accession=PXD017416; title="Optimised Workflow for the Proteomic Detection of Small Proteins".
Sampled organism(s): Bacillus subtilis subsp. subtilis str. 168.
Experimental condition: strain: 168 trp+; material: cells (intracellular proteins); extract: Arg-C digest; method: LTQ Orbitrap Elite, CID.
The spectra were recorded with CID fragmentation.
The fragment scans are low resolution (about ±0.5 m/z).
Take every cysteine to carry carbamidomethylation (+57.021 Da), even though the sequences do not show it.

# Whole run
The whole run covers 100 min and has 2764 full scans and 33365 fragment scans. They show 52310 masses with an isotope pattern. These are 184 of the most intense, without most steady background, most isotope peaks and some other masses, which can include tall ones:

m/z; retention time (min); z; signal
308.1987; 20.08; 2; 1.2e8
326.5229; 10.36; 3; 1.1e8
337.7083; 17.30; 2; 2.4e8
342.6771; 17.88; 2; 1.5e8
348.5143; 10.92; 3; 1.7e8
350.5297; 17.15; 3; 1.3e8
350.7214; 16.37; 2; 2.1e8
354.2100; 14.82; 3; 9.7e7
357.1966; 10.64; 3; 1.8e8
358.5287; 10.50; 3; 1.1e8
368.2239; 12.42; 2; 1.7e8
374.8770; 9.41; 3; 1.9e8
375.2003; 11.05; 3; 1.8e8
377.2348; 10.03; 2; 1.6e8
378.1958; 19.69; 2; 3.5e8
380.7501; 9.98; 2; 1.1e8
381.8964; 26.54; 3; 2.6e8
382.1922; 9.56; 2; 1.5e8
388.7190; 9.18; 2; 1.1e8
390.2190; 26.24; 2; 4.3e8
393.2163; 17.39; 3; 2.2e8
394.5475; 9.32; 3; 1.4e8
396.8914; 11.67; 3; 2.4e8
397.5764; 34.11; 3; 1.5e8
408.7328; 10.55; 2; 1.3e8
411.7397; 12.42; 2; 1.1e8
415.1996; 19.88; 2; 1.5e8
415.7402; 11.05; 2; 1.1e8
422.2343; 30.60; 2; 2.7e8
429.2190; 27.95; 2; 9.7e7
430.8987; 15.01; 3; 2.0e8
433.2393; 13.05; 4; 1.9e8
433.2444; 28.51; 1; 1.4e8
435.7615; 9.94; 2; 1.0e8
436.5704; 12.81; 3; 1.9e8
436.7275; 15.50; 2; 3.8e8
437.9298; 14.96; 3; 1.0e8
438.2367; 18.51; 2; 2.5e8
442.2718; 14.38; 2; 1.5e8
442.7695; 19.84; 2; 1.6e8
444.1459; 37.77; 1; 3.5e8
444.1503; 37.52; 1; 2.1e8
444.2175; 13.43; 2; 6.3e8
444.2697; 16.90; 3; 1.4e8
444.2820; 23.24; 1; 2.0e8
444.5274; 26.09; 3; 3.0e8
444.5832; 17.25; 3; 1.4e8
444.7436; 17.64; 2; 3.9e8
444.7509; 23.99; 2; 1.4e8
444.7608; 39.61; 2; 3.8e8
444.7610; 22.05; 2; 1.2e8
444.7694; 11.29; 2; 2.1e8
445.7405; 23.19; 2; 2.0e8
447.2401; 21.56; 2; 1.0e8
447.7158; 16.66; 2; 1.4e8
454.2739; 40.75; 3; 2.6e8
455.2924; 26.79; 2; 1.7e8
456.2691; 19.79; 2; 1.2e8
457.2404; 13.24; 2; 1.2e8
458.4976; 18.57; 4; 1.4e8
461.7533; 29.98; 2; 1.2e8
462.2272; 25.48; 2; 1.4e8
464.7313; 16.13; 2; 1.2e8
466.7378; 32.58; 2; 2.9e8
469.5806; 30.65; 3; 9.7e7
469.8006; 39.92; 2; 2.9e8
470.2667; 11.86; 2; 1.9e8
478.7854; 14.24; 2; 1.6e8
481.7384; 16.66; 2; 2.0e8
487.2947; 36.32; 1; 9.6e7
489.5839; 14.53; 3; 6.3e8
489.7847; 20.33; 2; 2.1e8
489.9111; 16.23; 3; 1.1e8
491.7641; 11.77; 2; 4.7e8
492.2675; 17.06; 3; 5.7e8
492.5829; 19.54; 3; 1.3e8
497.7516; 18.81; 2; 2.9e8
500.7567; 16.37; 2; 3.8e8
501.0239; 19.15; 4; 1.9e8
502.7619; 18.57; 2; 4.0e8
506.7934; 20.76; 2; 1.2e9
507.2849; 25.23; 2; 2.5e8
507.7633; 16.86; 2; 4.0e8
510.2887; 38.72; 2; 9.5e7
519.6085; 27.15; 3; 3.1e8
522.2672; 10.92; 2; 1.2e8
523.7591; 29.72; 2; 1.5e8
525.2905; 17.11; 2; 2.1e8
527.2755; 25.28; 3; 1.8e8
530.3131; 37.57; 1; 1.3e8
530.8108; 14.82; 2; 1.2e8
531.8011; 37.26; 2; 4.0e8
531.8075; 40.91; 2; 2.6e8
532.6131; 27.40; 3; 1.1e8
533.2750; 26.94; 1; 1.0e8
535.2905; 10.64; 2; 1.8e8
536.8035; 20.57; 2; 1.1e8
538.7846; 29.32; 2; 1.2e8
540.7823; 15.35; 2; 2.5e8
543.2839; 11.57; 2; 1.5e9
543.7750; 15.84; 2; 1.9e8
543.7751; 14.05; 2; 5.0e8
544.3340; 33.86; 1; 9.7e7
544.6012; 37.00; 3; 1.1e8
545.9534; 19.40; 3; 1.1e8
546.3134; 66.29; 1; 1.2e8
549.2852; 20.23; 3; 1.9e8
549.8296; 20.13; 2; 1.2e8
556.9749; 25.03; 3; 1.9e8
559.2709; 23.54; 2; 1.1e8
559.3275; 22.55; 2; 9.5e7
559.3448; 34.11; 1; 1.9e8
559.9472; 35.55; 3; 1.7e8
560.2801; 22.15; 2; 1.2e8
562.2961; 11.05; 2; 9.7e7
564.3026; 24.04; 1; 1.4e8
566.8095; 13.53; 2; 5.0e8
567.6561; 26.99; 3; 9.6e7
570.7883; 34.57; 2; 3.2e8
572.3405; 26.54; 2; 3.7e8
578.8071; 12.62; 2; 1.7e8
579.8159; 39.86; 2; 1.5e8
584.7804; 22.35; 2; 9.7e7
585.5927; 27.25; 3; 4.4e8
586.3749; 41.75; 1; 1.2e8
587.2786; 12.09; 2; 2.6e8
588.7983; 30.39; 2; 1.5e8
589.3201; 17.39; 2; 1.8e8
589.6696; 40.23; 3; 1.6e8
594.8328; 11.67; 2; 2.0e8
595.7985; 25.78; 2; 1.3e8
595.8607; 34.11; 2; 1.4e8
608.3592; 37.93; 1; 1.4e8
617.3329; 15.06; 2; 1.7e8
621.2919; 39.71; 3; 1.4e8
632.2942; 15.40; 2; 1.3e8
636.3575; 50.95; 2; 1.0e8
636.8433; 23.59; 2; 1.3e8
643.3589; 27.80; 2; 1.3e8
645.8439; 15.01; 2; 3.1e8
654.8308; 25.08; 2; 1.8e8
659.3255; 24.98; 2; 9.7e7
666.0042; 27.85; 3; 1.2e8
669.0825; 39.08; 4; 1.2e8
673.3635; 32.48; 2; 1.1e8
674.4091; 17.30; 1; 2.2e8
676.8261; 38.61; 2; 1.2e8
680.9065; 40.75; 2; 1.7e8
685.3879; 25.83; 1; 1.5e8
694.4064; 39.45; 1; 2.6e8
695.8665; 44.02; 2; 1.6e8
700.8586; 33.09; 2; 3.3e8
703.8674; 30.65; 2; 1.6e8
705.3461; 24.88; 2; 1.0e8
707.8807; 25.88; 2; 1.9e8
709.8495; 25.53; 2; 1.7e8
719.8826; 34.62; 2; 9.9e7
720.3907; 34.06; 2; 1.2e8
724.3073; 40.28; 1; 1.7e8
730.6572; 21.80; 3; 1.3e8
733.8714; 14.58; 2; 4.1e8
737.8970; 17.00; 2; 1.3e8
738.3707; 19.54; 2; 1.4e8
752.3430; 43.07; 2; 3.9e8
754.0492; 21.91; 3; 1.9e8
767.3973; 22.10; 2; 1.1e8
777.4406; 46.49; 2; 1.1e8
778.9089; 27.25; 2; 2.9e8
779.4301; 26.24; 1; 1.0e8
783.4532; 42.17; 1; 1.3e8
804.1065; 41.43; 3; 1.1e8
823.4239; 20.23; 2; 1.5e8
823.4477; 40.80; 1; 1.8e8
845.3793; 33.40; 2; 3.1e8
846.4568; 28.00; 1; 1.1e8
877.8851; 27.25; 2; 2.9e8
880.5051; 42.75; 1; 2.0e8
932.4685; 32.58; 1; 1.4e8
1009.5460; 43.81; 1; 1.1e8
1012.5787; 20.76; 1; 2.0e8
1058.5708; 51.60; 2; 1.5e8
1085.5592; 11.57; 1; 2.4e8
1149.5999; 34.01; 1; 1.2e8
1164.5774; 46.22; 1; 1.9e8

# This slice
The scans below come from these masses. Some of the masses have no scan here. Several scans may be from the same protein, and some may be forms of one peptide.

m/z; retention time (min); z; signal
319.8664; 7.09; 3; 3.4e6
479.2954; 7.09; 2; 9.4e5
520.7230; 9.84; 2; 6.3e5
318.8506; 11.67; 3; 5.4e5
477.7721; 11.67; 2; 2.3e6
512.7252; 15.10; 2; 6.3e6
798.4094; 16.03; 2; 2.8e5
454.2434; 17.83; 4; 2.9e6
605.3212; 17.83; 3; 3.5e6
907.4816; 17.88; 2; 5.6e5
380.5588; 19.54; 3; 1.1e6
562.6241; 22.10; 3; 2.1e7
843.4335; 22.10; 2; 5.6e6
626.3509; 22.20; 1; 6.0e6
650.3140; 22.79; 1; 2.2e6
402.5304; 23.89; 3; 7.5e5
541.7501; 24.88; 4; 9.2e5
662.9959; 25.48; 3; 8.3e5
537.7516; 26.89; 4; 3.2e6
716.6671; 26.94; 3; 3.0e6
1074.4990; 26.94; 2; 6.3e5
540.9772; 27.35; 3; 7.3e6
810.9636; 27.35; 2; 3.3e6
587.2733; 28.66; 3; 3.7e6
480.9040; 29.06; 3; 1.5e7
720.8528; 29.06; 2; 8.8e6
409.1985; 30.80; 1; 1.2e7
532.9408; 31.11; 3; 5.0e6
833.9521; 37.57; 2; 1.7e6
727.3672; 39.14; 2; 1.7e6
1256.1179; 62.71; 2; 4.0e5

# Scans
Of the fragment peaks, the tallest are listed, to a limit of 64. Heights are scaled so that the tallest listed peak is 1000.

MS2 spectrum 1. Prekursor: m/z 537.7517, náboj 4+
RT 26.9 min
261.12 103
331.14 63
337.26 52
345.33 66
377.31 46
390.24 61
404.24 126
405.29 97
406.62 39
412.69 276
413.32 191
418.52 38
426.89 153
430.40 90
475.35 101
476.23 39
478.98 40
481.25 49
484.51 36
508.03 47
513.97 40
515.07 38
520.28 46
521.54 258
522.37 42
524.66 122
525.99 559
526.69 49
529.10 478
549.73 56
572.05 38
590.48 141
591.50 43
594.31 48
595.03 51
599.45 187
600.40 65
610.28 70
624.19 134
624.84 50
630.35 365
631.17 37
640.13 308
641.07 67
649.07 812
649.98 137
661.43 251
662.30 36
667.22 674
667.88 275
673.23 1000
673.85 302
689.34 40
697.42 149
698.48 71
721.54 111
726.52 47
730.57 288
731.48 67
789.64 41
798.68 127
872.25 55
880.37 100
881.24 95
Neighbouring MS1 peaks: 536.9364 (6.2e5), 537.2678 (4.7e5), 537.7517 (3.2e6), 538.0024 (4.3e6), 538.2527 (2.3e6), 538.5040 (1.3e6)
Sequence: MEKNWYVVHTYSGYENK
Certainty: 0.99
Ions assigned: y2 or b2 261.12, y3 390.24, b6^2+ 426.89, b10^3+ 430.40, a4 475.35, b8^2+ 525.99, y10-H2O^2+ 590.48, b9^2+ 594.31, y10^2+ 599.45, y5 610.28, y15^3+ or b15^3+ 630.35, y11^2+ 649.07, a5 661.43, y16^3+ 673.23, b5 689.34, y6 697.42, y6 13C 698.48, y12-H2O^2+ 721.54, b11^2+ 726.52, y12^2+ 730.57, b13^2+ 798.68, y14^2+ or b14^2+ 880.37

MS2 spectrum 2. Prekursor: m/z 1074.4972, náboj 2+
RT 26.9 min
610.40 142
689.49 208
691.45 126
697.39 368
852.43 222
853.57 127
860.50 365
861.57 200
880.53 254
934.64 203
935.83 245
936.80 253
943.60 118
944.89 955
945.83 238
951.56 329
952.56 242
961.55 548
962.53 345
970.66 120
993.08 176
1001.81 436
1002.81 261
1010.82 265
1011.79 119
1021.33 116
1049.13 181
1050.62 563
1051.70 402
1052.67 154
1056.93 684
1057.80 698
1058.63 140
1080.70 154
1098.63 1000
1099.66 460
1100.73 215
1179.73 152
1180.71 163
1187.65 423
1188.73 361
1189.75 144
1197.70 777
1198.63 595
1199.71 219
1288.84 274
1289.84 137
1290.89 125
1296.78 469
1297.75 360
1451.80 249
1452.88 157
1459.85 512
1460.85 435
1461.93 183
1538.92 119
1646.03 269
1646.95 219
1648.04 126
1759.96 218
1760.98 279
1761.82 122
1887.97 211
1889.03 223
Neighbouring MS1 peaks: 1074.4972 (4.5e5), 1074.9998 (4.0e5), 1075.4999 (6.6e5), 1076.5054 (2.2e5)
Same neutral mass as scan 1, in a different charge state and at about the same time. Shared peaks include that scan's b5, y5 and y6.
Sequence: MEKNWYVVHTYSGYENK
Certainty: 0.99
Ions assigned: y5 610.40, b5 689.49, y6 697.39, b6 852.43, b6 13C 853.57, y7 860.50, y7 13C 861.57, b7-NH3 934.64, y8-H2O 943.60, y15^2+ or b15^2+ 944.89, b7 951.56, b7 13C 952.56, y8 961.55, y8 13C 962.53, b16^2+ 1001.81, b8 1050.62, b8 13C 1051.70, y9 1098.63, y9 13C 1099.66, y10-H2O 1179.73, y10-NH3 1180.71, b9 1187.65, b9 13C 1188.73, y10 1197.70, y10 13C 1198.63, b10 1288.84, b10 13C 1289.84, y11 1296.78, y11 13C 1297.75, b11 1451.80, b11 13C 1452.88, y12 1459.85, y12 13C 1460.85, b12 1538.92, y13 1646.03, y13 13C 1646.95, y14 1759.96, y14 13C 1760.98, b15 or y15 1887.97

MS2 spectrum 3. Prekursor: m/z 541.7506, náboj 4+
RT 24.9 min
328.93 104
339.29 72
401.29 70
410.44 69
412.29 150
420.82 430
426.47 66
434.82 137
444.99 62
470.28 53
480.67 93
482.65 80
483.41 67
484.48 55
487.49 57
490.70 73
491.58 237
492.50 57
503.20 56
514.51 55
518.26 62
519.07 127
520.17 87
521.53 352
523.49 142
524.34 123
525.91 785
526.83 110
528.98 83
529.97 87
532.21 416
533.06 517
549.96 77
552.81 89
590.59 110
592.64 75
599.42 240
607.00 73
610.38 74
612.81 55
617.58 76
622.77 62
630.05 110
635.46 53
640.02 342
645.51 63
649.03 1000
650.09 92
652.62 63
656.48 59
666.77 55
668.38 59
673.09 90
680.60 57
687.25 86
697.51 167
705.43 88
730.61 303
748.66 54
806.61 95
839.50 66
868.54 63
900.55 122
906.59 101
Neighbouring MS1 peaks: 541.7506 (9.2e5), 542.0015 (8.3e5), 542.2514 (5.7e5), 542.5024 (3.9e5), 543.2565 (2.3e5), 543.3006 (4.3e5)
Relative to scan 2, the neutral mass is about 15.99 Da heavier. The peaks in common include scan 2's y5 and y6. Shifted by that mass: scan 2's b5 to 705.43, b6 to 868.54.
Sequence: M(ox)EKNWYVVHTYSGYENK
Certainty: 0.95
Ions assigned: b6^2+ 434.82, b4 or b12^3+ 519.07, y9^2+ 549.96, y10^2+ 599.42, y5 610.38, y11^2+ 649.03, y16^3+ 673.09, b5-H2O 687.25, y6 697.51, b5 705.43, y12^2+ 730.61, b13^2+ 806.61, b6 868.54

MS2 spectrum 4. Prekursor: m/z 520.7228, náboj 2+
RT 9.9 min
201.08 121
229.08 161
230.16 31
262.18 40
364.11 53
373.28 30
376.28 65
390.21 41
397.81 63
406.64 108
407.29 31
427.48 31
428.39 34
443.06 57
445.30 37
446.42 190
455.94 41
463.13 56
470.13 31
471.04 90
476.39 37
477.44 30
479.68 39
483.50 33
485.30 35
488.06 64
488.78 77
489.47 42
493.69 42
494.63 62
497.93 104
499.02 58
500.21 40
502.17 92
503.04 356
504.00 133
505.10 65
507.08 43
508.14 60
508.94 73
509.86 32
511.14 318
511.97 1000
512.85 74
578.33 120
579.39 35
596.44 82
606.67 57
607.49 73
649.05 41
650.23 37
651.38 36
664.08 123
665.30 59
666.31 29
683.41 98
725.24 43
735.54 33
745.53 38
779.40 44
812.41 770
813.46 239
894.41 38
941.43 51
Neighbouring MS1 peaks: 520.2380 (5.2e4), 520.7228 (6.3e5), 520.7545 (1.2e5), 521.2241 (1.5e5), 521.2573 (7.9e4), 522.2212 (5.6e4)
Sequence: VESM(ox)GMQDK
Certainty: 0.99
Ions assigned: a2 201.08, b2 229.08, y2 262.18, y3-NH3 373.28, y3 390.21, y7^2+ 406.64, b4-H2O 445.30, b4 463.13, b5-H2O 502.17, precursor-H2O^2+ 511.97, y5 578.33, y5 13C 579.39, b7 779.40, y7 812.41, y7 13C 813.46, b8 894.41, y8 941.43

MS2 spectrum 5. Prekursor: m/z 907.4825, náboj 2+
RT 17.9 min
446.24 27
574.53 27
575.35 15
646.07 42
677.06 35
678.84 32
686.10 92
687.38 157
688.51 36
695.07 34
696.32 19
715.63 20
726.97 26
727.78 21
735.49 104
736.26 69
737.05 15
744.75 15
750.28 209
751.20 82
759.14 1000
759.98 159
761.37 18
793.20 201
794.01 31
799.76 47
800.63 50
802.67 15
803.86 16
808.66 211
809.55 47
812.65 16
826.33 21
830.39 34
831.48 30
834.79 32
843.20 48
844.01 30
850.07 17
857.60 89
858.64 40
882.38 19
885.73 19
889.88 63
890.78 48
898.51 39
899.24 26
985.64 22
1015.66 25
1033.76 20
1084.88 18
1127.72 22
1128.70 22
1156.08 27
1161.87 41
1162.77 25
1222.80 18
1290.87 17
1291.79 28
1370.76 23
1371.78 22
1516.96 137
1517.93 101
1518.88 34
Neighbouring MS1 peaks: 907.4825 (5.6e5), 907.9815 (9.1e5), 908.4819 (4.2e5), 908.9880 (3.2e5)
Sequence: VVVPEEEETDIKNGKK
Certainty: 0.99
Ions assigned: y4 446.24, y5 574.53, y11^2+ 646.07, y6 687.38, y6 13C 688.51, y13-H2O^2+ 750.28, y13^2+ 759.14, y7 802.67, y14^2+ 808.66, y9-NH3 1015.66, b10 1127.72, y10 1161.87, y10 13C 1162.77, y13 1516.96, y13 13C 1517.93

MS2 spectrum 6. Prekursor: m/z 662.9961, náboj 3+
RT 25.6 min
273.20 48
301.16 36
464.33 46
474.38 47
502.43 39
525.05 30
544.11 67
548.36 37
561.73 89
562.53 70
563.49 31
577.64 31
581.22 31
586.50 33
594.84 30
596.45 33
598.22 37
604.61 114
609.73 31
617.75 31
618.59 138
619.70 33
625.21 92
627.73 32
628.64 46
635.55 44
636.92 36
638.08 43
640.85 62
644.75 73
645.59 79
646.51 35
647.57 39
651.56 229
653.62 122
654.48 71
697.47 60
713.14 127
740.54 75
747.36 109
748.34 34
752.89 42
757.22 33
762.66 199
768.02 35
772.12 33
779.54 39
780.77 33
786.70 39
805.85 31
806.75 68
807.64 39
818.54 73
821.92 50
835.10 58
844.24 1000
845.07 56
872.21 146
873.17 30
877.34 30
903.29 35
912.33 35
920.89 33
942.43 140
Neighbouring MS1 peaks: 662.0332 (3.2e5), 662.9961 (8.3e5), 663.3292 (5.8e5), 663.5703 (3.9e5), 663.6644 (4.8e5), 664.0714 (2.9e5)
Sequence: NWYVVHTYSGYENKVK
Certainty: 0.98
Ions assigned: b2 301.16, b3 464.33, b10^2+ 604.61, y15^3+ 625.21, y12^2+ 713.14, y13^2+ 762.66, y14^2+ 844.24

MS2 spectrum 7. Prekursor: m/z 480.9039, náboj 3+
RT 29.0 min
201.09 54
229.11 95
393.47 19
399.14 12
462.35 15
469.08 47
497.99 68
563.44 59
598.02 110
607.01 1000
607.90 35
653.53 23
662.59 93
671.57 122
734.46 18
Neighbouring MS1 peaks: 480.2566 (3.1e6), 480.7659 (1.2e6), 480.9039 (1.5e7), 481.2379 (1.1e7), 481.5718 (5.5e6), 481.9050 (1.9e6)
Sequence: VESMGMQDKIFR
Certainty: 0.90
Ions assigned: a2 201.09, b2 229.11, y7^2+ 469.08, y8^2+ 497.99, y10-H2O^2+ 598.02, y10^2+ 607.01, y11-H2O^2+ 662.59, y11^2+ 671.57

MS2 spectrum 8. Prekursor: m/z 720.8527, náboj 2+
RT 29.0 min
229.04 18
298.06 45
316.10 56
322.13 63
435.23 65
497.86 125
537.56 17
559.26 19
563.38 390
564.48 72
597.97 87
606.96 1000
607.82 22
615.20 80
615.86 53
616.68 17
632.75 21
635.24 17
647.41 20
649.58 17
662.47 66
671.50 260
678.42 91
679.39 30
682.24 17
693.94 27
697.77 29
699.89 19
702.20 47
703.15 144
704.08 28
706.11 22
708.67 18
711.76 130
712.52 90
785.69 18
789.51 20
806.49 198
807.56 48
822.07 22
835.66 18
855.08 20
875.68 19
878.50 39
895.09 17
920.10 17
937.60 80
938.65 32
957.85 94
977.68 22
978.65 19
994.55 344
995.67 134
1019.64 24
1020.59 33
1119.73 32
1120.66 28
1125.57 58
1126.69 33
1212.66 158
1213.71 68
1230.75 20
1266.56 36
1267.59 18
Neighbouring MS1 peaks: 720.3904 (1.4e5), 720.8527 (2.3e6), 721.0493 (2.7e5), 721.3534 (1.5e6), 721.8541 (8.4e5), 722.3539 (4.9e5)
Same neutral mass as scan 7, at another charge and at about the same time. Shared peaks include that scan's y8^2+, y10^2+ and y11^2+.
Sequence: VESMGMQDKIFR
Certainty: 0.99
Ions assigned: b3-H2O 298.06, b3 316.10, y2 322.13, y3 435.23, y8^2+ 497.86, y4 563.38, y4 13C 564.48, y10-H2O^2+ 597.97, y10^2+ 606.96, b6 635.24, y11^2+ 671.50, y5 678.42, y5 13C 679.39, precursor-H2O^2+ 711.76, y6-NH3 789.51, y6 806.49, y6 13C 807.56, b8 878.50, y7 937.60, y7 13C 938.65, y8 994.55, y8 13C 995.67, y9 1125.57, y9 13C 1126.69, y10 1212.66, y10 13C 1213.71, b11 1266.56, b11 13C 1267.59

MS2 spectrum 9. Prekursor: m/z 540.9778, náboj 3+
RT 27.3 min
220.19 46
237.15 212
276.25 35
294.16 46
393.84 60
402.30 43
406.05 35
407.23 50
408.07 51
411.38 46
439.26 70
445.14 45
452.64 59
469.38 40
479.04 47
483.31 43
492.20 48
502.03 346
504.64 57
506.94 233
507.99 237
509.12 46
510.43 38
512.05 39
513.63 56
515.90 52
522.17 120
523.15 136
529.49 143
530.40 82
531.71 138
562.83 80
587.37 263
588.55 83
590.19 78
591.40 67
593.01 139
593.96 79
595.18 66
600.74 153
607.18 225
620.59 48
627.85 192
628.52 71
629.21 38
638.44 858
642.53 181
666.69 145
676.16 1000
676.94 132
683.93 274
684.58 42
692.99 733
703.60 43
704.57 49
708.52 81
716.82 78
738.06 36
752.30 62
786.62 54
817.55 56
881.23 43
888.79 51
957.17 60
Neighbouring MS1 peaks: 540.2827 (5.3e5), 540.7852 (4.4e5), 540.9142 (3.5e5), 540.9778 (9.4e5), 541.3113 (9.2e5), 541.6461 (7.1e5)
Sequence: VHTVGDIIAKGQGIGR
Certainty: 0.99
Ions assigned: b2 237.15, y8^2+ 393.84, y4 402.30, y10^2+ 506.94, y15^3+ 507.99, y6 587.37, y6 13C 588.55, y12^2+ 593.01, b13^2+ 638.44, y13^2+ 642.53, y14-H2O^2+ 683.93, y14^2+ 692.99, y8 786.62

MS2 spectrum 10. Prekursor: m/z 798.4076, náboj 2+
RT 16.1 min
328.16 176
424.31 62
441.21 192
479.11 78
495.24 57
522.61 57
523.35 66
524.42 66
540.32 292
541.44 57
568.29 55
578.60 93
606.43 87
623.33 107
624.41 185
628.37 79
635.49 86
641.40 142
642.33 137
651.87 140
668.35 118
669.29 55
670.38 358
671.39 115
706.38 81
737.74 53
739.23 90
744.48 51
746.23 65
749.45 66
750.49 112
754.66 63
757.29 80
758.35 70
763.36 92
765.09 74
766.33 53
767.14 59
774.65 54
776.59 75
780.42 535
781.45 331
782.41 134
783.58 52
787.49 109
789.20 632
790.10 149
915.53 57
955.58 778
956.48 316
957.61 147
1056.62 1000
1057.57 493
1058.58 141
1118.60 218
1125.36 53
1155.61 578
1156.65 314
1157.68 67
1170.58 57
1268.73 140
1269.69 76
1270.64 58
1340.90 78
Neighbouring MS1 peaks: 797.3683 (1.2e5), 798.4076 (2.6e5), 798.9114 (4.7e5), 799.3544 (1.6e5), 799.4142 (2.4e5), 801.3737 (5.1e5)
Sequence: NAAAIVTPTESGHTAR
Certainty: 0.99
Ions assigned: b4 328.16, b5-NH3 424.31, b5 441.21, b6 540.32, y11^2+ 578.60, b7-H2O 623.33, b7-NH3 624.41, y6 628.37, b7 641.40, y13^2+ 670.38, y7 757.29, precursor-H2O^2+ 789.20, y9 955.58, y9 13C 956.48, y10 1056.62, y10 13C 1057.57, y11 1155.61, y11 13C 1156.65, y12 1268.73, y12 13C 1269.69

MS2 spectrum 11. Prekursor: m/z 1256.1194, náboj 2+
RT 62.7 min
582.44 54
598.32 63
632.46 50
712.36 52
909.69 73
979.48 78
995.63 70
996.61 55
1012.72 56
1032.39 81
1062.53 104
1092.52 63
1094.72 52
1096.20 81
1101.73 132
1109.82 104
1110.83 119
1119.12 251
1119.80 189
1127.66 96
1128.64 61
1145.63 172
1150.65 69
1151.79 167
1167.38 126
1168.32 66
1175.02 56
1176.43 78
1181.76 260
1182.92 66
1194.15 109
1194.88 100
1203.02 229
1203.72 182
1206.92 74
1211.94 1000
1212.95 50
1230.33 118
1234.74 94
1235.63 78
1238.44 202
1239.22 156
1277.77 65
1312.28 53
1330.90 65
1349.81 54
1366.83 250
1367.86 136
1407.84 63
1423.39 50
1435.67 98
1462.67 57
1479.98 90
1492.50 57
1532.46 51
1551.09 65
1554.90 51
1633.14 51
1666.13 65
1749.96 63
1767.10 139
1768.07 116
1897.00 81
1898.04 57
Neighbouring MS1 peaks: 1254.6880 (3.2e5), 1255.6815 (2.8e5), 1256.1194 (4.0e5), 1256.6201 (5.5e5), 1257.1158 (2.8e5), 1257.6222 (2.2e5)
Sequence: DQVGMTITDAIGQSVAHTAINLNAA
Certainty: 0.99
Ions assigned: y12-H2O^2+ 582.44, b6 632.46, y10 995.63, y10 13C 996.61, b21^2+ 1062.53, y11 1094.72, b22^2+ 1119.12, b11-H2O 1127.66, b11 1145.63, y12 1181.76, y12 13C 1182.92, b24^2+ 1211.94, y14-NH3 1349.81, y14 1366.83, y14 13C 1367.86, y15 1479.98, y16 1551.09, y18-NH3 1749.96, y18 1767.10, y18 13C 1768.07, b19 1897.00, b19 13C 1898.04

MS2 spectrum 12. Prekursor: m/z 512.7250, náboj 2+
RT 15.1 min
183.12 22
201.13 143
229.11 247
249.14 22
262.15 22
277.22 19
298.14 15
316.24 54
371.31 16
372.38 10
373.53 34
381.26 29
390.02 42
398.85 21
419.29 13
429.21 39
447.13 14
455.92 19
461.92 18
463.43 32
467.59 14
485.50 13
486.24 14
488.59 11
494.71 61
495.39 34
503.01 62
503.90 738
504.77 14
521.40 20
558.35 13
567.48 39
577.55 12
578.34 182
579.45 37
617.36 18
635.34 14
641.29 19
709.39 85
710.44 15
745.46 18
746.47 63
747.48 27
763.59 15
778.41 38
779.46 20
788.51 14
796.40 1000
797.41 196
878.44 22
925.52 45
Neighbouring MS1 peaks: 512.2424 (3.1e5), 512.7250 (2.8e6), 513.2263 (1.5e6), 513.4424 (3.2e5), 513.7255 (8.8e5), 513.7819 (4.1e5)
Against scan 4, this peptide measures about 16.00 Da lighter. Recurring here: that scan's b2, y2 and y5. Shifted by that mass, divided by the ion's charge: that scan's b8 to 878.44, y7 to 796.40, y7^2+ to 398.85, y8 to 925.52.
Sequence: VESMGMQDK
Certainty: 0.99
Ions assigned: a2 201.13, b2 229.11, y2 262.15, b3 316.24, y7^2+ 398.85, b4-H2O 429.21, y8^2+ 463.43, precursor-H2O^2+ 503.90, y4 521.40, y5 578.34, y5 13C 579.45, b6 635.34, y6 709.39, y6 13C 710.44, b7-NH3 746.47, b7-NH3 13C 747.48, y7-H2O 778.41, y7 796.40, y7 13C 797.41, b8 878.44, y8 925.52

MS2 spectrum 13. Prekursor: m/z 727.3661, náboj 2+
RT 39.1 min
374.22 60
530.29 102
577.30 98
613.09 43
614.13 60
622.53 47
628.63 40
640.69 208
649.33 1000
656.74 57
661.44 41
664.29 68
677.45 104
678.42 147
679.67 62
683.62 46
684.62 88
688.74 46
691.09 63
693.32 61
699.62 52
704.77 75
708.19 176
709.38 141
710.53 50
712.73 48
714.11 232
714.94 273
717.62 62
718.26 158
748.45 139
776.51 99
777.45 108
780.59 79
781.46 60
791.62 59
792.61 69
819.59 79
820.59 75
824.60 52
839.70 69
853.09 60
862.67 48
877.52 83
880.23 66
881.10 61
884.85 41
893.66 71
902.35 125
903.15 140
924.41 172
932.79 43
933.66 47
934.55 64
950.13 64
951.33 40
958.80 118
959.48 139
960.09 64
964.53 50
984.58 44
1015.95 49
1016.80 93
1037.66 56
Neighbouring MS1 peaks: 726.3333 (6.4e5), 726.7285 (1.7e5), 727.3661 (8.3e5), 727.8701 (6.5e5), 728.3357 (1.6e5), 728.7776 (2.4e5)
Sequence: GVPYLFVTNNSSR
Certainty: 0.99
Ions assigned: b5 530.29, y5 577.30, y11^2+ 649.33, b6 677.45, y6 678.42, precursor-H2O^2+ 718.26, a7 748.45, b7 776.51, y7 777.45, b8 877.52, y8 924.41, y9 1037.66

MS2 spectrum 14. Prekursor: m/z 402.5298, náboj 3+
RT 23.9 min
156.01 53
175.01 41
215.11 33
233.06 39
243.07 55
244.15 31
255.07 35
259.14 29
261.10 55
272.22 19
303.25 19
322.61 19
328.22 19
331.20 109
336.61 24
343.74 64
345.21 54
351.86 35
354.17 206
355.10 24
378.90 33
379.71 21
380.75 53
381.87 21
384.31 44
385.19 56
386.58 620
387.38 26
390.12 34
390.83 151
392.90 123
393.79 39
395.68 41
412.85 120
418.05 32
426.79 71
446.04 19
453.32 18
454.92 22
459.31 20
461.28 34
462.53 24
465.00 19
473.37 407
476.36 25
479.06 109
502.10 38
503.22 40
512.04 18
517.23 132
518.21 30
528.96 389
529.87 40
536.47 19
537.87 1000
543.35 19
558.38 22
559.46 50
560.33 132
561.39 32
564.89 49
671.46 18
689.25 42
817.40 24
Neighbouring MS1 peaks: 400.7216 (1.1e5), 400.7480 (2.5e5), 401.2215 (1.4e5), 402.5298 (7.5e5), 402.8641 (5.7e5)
Against scan 1, the neutral mass is about 942.41 Da lighter. Shared peaks include scan 1's b5 and b6^2+. Moved by the same mass, divided by the ion's charge: scan 1's y12^2+ to 259.14 (y4^2+ here).
Sequence: MEKNWYVVH
Certainty: 0.99
Ions assigned: y1 156.01, a2 233.06, y2 255.07, y4^2+ 259.14, b2 261.10, b5^2+ 345.21, y3 354.17, y3 13C 355.10, b6^2+ 426.79, y7^2+ 473.37, b7^2+ 476.36, b4 503.22, y4 517.23, y4 13C 518.21, y8-H2O^2+ 528.96, y8^2+ 537.87, b5 689.25, y6 817.40

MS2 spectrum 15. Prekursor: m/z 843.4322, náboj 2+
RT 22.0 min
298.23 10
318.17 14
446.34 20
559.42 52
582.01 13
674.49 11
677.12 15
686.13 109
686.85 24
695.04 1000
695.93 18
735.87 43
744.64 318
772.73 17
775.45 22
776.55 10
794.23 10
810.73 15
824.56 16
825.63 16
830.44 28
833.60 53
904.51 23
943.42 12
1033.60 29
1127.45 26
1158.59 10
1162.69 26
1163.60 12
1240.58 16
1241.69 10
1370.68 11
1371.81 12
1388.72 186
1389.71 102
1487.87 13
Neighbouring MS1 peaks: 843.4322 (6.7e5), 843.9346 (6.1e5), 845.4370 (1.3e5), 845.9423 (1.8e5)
Relative to scan 5, the neutral mass is about 128.10 Da lighter. Recurring here: scan 5's b10. Moved by the same mass, divided by the ion's charge: that scan's y5 to 446.34 (y4 here), y6 to 559.42 (y5 here), y10 to 1033.60 (y9 here), y13 to 1388.72 (y12 here), y13^2+ to 695.04 (y12^2+ here).
Sequence: VVVPEEEETDIKNGK
Certainty: 0.99
Ions assigned: b3 298.23, y4 446.34, y5 559.42, y12-H2O^2+ 686.13, y12^2+ 695.04, y13^2+ 744.64, y7 775.45, y7 13C 776.55, y8 904.51, y9 1033.60, b10 1127.45, y10 1162.69, y10 13C 1163.60, y12-H2O 1370.68, y12 1388.72, y12 13C 1389.71

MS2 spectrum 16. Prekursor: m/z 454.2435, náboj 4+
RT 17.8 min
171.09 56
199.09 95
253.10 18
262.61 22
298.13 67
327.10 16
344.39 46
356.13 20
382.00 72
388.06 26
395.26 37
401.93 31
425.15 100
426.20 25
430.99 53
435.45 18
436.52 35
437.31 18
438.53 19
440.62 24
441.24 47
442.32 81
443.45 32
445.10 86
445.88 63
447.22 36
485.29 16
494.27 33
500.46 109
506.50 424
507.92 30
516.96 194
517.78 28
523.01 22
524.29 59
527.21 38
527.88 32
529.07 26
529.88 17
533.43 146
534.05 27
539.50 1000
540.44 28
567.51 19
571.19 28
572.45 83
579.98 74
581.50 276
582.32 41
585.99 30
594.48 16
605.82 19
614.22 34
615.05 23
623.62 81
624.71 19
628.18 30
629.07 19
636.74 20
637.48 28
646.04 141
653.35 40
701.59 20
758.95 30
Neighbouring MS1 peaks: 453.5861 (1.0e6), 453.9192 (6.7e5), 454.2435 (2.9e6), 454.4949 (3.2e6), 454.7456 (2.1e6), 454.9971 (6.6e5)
Sequence: VVVPEEEETDIKNGKK
Certainty: 0.99
Ions assigned: a2 171.09, b2 199.09, b3 298.13, b4 395.26, y11-H2O^3+ or y11-NH3^3+ 425.15, y13^3+ or b9^2+ 506.50, y9^2+ 516.96, b5 524.29, y14^3+ 539.50, y10-H2O^2+ or y15^3+ 572.45, y10^2+ 581.50, y11^2+ 646.04, b6 653.35, y13^2+ 758.95

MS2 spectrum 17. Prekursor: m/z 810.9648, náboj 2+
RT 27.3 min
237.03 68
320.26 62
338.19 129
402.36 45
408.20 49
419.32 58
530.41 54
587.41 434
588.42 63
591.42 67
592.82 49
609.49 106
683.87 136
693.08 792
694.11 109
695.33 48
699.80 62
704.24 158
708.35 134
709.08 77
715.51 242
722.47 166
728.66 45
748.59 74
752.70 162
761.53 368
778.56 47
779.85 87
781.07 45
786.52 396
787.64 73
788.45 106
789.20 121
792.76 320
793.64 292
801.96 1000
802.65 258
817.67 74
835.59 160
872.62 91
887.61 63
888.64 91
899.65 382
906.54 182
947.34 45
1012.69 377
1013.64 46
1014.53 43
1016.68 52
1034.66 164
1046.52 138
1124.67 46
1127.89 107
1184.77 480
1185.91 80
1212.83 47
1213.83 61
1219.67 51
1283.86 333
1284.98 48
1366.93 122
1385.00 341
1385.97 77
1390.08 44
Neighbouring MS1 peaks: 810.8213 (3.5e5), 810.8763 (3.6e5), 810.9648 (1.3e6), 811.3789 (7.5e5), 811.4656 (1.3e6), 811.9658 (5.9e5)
Same neutral mass as scan 9, at another charge and at about the same time. The peaks in common include that scan's y4, y6, y8 and y14^2+.
Sequence: VHTVGDIIAKGQGIGR
Certainty: 0.99
Ions assigned: b3-H2O 320.26, b3 338.19, y4 402.36, b4-H2O 419.32, y5 530.41, y6 587.41, y6 13C 588.42, b6-H2O 591.42, b6 609.49, y14^2+ 693.08, y7 715.51, b7 722.47, y15-H2O^2+ 752.70, y15^2+ 761.53, y8 786.52, y8 13C 787.64, precursor-H2O^2+ 801.96, b8-H2O 817.67, b8 835.59, b9-H2O 888.64, y9 899.65, b9 906.54, y10 1012.69, y10 13C 1013.64, b10-H2O 1016.68, b10 1034.66, y11 1127.89, y12 1184.77, y12 13C 1185.91, b12 1219.67, y13 1283.86, y13 13C 1284.98, y14-H2O 1366.93, y14 1385.00, y14 13C 1385.97

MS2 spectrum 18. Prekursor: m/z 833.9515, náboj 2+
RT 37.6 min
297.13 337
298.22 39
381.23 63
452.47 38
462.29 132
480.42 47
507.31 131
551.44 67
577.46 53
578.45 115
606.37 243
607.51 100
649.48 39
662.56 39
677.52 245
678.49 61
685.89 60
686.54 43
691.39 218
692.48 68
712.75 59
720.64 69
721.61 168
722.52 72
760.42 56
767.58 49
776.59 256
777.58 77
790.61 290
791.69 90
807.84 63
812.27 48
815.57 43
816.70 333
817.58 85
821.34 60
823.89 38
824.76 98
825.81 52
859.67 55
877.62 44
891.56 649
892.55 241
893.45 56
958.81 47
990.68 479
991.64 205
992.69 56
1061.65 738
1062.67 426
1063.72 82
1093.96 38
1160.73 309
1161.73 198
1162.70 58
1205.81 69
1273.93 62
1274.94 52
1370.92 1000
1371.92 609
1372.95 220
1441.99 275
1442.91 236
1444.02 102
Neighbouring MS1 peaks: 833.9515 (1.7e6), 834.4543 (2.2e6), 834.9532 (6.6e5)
Sequence: PQAPIVAVTVNDSISR
Certainty: 0.99
Ions assigned: b3 297.13, y4 462.29, b5 507.31, y5 577.46, a6 578.45, b6 606.37, b6 13C 607.51, a7 649.48, b7 677.52, b7 13C 678.49, y13^2+ 685.89, y6 691.39, y6 13C 692.48, y14^2+ 721.61, b8 776.59, b8 13C 777.58, y7 790.61, y7 13C 791.69, b9-H2O 859.67, b9 877.62, y8 891.56, y8 13C 892.55, b10-H2O 958.81, y9 990.68, y9 13C 991.64, y10 1061.65, y10 13C 1062.67, y11 1160.73, y11 13C 1161.73, b12 1205.81, y12 1273.93, y12 13C 1274.94, y13 1370.92, y13 13C 1371.92, y14 1441.99, y14 13C 1442.91

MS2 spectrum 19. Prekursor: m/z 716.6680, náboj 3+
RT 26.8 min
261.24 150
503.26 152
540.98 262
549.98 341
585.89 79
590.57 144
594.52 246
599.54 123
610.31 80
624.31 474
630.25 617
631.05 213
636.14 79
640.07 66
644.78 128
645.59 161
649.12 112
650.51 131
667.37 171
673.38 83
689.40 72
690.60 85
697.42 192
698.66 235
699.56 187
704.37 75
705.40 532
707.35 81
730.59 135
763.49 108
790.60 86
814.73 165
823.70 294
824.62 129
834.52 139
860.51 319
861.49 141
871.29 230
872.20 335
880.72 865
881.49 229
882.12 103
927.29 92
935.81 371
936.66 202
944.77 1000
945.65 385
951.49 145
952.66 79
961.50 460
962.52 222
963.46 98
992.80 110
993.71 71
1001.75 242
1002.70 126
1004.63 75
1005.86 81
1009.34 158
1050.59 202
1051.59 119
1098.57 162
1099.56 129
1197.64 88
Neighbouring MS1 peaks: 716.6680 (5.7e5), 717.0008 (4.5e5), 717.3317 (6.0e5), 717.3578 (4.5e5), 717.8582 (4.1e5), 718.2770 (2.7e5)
Same neutral mass as scan 2, at another charge and at about the same time. The peaks in common include scan 2's b8, b16^2+, y5, y6, y7, y8, y9 and y10.
Sequence: MEKNWYVVHTYSGYENK
Certainty: 0.99
Ions assigned: y2 or b2 261.24, b4 503.26, y9^2+ 549.98, b9^2+ 594.52, y10^2+ 599.54, y5 610.31, y15^3+ or b15^3+ 630.25, b10-H2O^2+ 636.14, y11-H2O^2+ 640.07, b10^2+ 644.78, y11^2+ 649.12, y16^3+ 673.38, b5 689.40, y6 697.42, y12^2+ 730.59, y13^2+ 823.70, b6-H2O 834.52, y7 860.51, y7 13C 861.49, y14^2+ 880.72, y15^2+ or b15^2+ 944.77, b7 951.49, b7 13C 952.66, y8 961.50, y8 13C 962.52, b16^2+ 1001.75, y16^2+ 1009.34, b8 1050.59, b8 13C 1051.59, y9 1098.57, y9 13C 1099.56, y10 1197.64

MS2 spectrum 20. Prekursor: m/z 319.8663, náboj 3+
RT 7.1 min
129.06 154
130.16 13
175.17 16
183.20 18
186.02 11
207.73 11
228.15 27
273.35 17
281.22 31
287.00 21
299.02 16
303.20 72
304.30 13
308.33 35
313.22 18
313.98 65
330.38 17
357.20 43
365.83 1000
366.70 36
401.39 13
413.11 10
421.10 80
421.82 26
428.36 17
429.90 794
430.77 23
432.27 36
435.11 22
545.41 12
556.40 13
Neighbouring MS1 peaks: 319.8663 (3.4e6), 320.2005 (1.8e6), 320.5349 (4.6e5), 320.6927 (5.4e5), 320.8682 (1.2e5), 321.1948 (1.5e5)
Sequence: VKANLEKR
Certainty: 0.99
Ions assigned: b2 228.15, b3-H2O 281.22, y2 303.20, precursor-H2O^3+ 313.98, y6^2+ 365.83, y7-H2O^2+ or y7-NH3^2+ 421.10, y7^2+ 429.90, y3 432.27

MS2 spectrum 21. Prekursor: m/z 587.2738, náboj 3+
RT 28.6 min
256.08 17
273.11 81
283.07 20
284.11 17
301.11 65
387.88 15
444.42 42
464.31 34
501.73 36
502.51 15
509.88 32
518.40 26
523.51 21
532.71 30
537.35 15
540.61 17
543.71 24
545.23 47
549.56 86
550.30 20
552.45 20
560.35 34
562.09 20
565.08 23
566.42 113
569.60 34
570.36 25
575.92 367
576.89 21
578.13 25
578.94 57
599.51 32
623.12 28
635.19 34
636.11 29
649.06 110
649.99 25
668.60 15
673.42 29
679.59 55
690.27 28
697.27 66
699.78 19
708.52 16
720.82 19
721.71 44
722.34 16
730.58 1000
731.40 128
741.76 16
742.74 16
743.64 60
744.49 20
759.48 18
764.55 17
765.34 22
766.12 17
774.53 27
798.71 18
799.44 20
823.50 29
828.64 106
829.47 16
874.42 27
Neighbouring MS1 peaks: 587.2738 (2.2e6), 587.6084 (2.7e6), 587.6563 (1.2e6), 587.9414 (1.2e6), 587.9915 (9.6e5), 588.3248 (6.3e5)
Compared with scan 6, the neutral mass is about 227.17 Da lighter. Recurring here: scan 6's b2 and b3. Shifted by that mass, divided by the ion's charge: scan 6's y12^2+ to 599.51 (y10^2+ here), y13^2+ to 649.06 (y11^2+ here), y14^2+ to 730.58 (y12^2+ here).
Sequence: NWYVVHTYSGYENK
Certainty: 0.99
Ions assigned: a2 273.11, b2-H2O 283.07, b2 301.11, b3 464.31, b4-H2O 545.23, y13^3+ or y9^2+ 549.56, b9^2+ 575.92, y10^2+ 599.51, y11^2+ 649.06, y6 697.27, y12^2+ 730.58, b6 799.44, y13^2+ 823.50

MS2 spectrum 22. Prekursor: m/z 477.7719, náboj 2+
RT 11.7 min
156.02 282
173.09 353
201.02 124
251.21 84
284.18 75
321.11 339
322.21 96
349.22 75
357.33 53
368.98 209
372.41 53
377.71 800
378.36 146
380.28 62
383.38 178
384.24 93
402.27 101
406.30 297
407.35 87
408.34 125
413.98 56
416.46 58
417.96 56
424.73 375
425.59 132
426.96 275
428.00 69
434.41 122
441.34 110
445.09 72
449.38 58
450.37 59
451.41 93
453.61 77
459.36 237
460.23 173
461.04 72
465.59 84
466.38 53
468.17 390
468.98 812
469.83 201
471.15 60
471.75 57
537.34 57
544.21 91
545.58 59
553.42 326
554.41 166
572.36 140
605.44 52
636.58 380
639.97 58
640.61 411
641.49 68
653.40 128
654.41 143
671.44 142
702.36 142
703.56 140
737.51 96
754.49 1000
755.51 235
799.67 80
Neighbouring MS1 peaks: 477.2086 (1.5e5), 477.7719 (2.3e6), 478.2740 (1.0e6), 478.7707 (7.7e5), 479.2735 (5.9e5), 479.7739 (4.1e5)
Sequence: SLNSGIVKH
Certainty: 0.99
Ions assigned: y1 156.02, a2 173.09, b2 201.02, y2 284.18, y6^2+ 321.11, y7^2+ 377.71, y3 383.38, b4 402.27, y8^2+ 434.41, b5-H2O 441.34, b5 459.36, precursor-H2O^2+ 468.98, y5 553.42, b6 572.36, y6 640.61, y6 13C 641.49, b7-H2O 653.40, b7-NH3 654.41, b7 671.44, y7-NH3 737.51, y7 754.49, y7 13C 755.51, b8 799.67

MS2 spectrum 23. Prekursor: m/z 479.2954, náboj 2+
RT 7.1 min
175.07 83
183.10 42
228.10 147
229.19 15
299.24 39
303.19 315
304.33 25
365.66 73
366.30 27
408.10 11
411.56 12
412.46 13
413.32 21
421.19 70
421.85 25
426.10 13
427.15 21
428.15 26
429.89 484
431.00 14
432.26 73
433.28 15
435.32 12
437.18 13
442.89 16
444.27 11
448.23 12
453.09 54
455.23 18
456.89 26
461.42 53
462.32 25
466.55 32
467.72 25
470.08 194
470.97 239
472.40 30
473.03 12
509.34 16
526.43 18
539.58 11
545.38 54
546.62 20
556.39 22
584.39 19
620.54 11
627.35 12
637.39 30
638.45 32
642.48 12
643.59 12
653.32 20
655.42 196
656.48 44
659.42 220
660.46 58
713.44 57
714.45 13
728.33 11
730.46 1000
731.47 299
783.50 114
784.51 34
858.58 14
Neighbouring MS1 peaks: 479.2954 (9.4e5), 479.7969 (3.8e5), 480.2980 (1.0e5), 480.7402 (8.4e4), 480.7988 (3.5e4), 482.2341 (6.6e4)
Same neutral mass as scan 20, at another charge and at about the same time. Recurring here: scan 20's b2, y2, y3 and y7^2+.
Sequence: VKANLEKR
Certainty: 0.99
Ions assigned: y1 175.07, b2 228.10, b3 299.24, y2 303.19, b4 413.32, y7^2+ 429.89, y3 432.26, y3 13C 433.28, precursor-H2O^2+ 470.08, y4 545.38, b6-H2O 637.39, b6-NH3 638.45, b6 655.42, b6 13C 656.48, y5 659.42, y5 13C 660.46, y6-NH3 713.44, y6-NH3 13C 714.45, y6 730.46, y6 13C 731.47, b7 783.50, b7 13C 784.51

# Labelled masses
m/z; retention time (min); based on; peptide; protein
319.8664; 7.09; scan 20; VKANLEKR; nusG
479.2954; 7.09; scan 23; VKANLEKR; nusG
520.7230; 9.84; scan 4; VESM(ox)GMQDK; nusG
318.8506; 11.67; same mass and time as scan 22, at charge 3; SLNSGIVKH; pyk
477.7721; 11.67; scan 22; SLNSGIVKH; pyk
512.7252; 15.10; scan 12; VESMGMQDK; nusG
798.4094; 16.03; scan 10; NAAAIVTPTESGHTAR; pyk
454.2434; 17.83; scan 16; VVVPEEEETDIKNGKK; nusG
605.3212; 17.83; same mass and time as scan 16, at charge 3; VVVPEEEETDIKNGKK; nusG
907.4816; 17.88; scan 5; VVVPEEEETDIKNGKK; nusG
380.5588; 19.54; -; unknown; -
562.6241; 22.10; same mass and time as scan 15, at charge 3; VVVPEEEETDIKNGK; nusG
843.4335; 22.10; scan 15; VVVPEEEETDIKNGK; nusG
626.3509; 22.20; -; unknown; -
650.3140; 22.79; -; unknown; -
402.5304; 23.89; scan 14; MEKNWYVVH; nusG
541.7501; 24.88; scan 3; M(ox)EKNWYVVHTYSGYENK; nusG
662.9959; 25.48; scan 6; NWYVVHTYSGYENKVK; nusG
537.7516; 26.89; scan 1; MEKNWYVVHTYSGYENK; nusG
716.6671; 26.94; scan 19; MEKNWYVVHTYSGYENK; nusG
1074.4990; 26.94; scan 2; MEKNWYVVHTYSGYENK; nusG
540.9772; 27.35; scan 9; VHTVGDIIAKGQGIGR; pyk
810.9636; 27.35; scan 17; VHTVGDIIAKGQGIGR; pyk
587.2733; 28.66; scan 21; NWYVVHTYSGYENK; nusG
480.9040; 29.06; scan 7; VESMGMQDKIFR; nusG
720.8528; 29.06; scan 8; VESMGMQDKIFR; nusG
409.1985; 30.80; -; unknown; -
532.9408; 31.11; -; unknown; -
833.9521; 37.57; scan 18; PQAPIVAVTVNDSISR; pyk
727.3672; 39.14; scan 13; GVPYLFVTNNSSR; yutF
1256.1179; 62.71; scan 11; DQVGMTITDAIGQSVAHTAINLNAA; pyk

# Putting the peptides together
- Scans 1, 2, 3, 4, 5, 6, 7, 8, 12, 14, 15, 16, 19, 20, 21 and 23: 9 peptides of Transcription termination/antitermination protein NusG (nusG, Q06795). These scans cover residues 1-53 of its 177 residues.
- Scans 9, 10, 11, 17, 18 and 22: 5 peptides of Pyruvate kinase (pyk, P80885). These scans cover residues 350-387, 394-409, 439-447 and 469-484 of its 585 residues.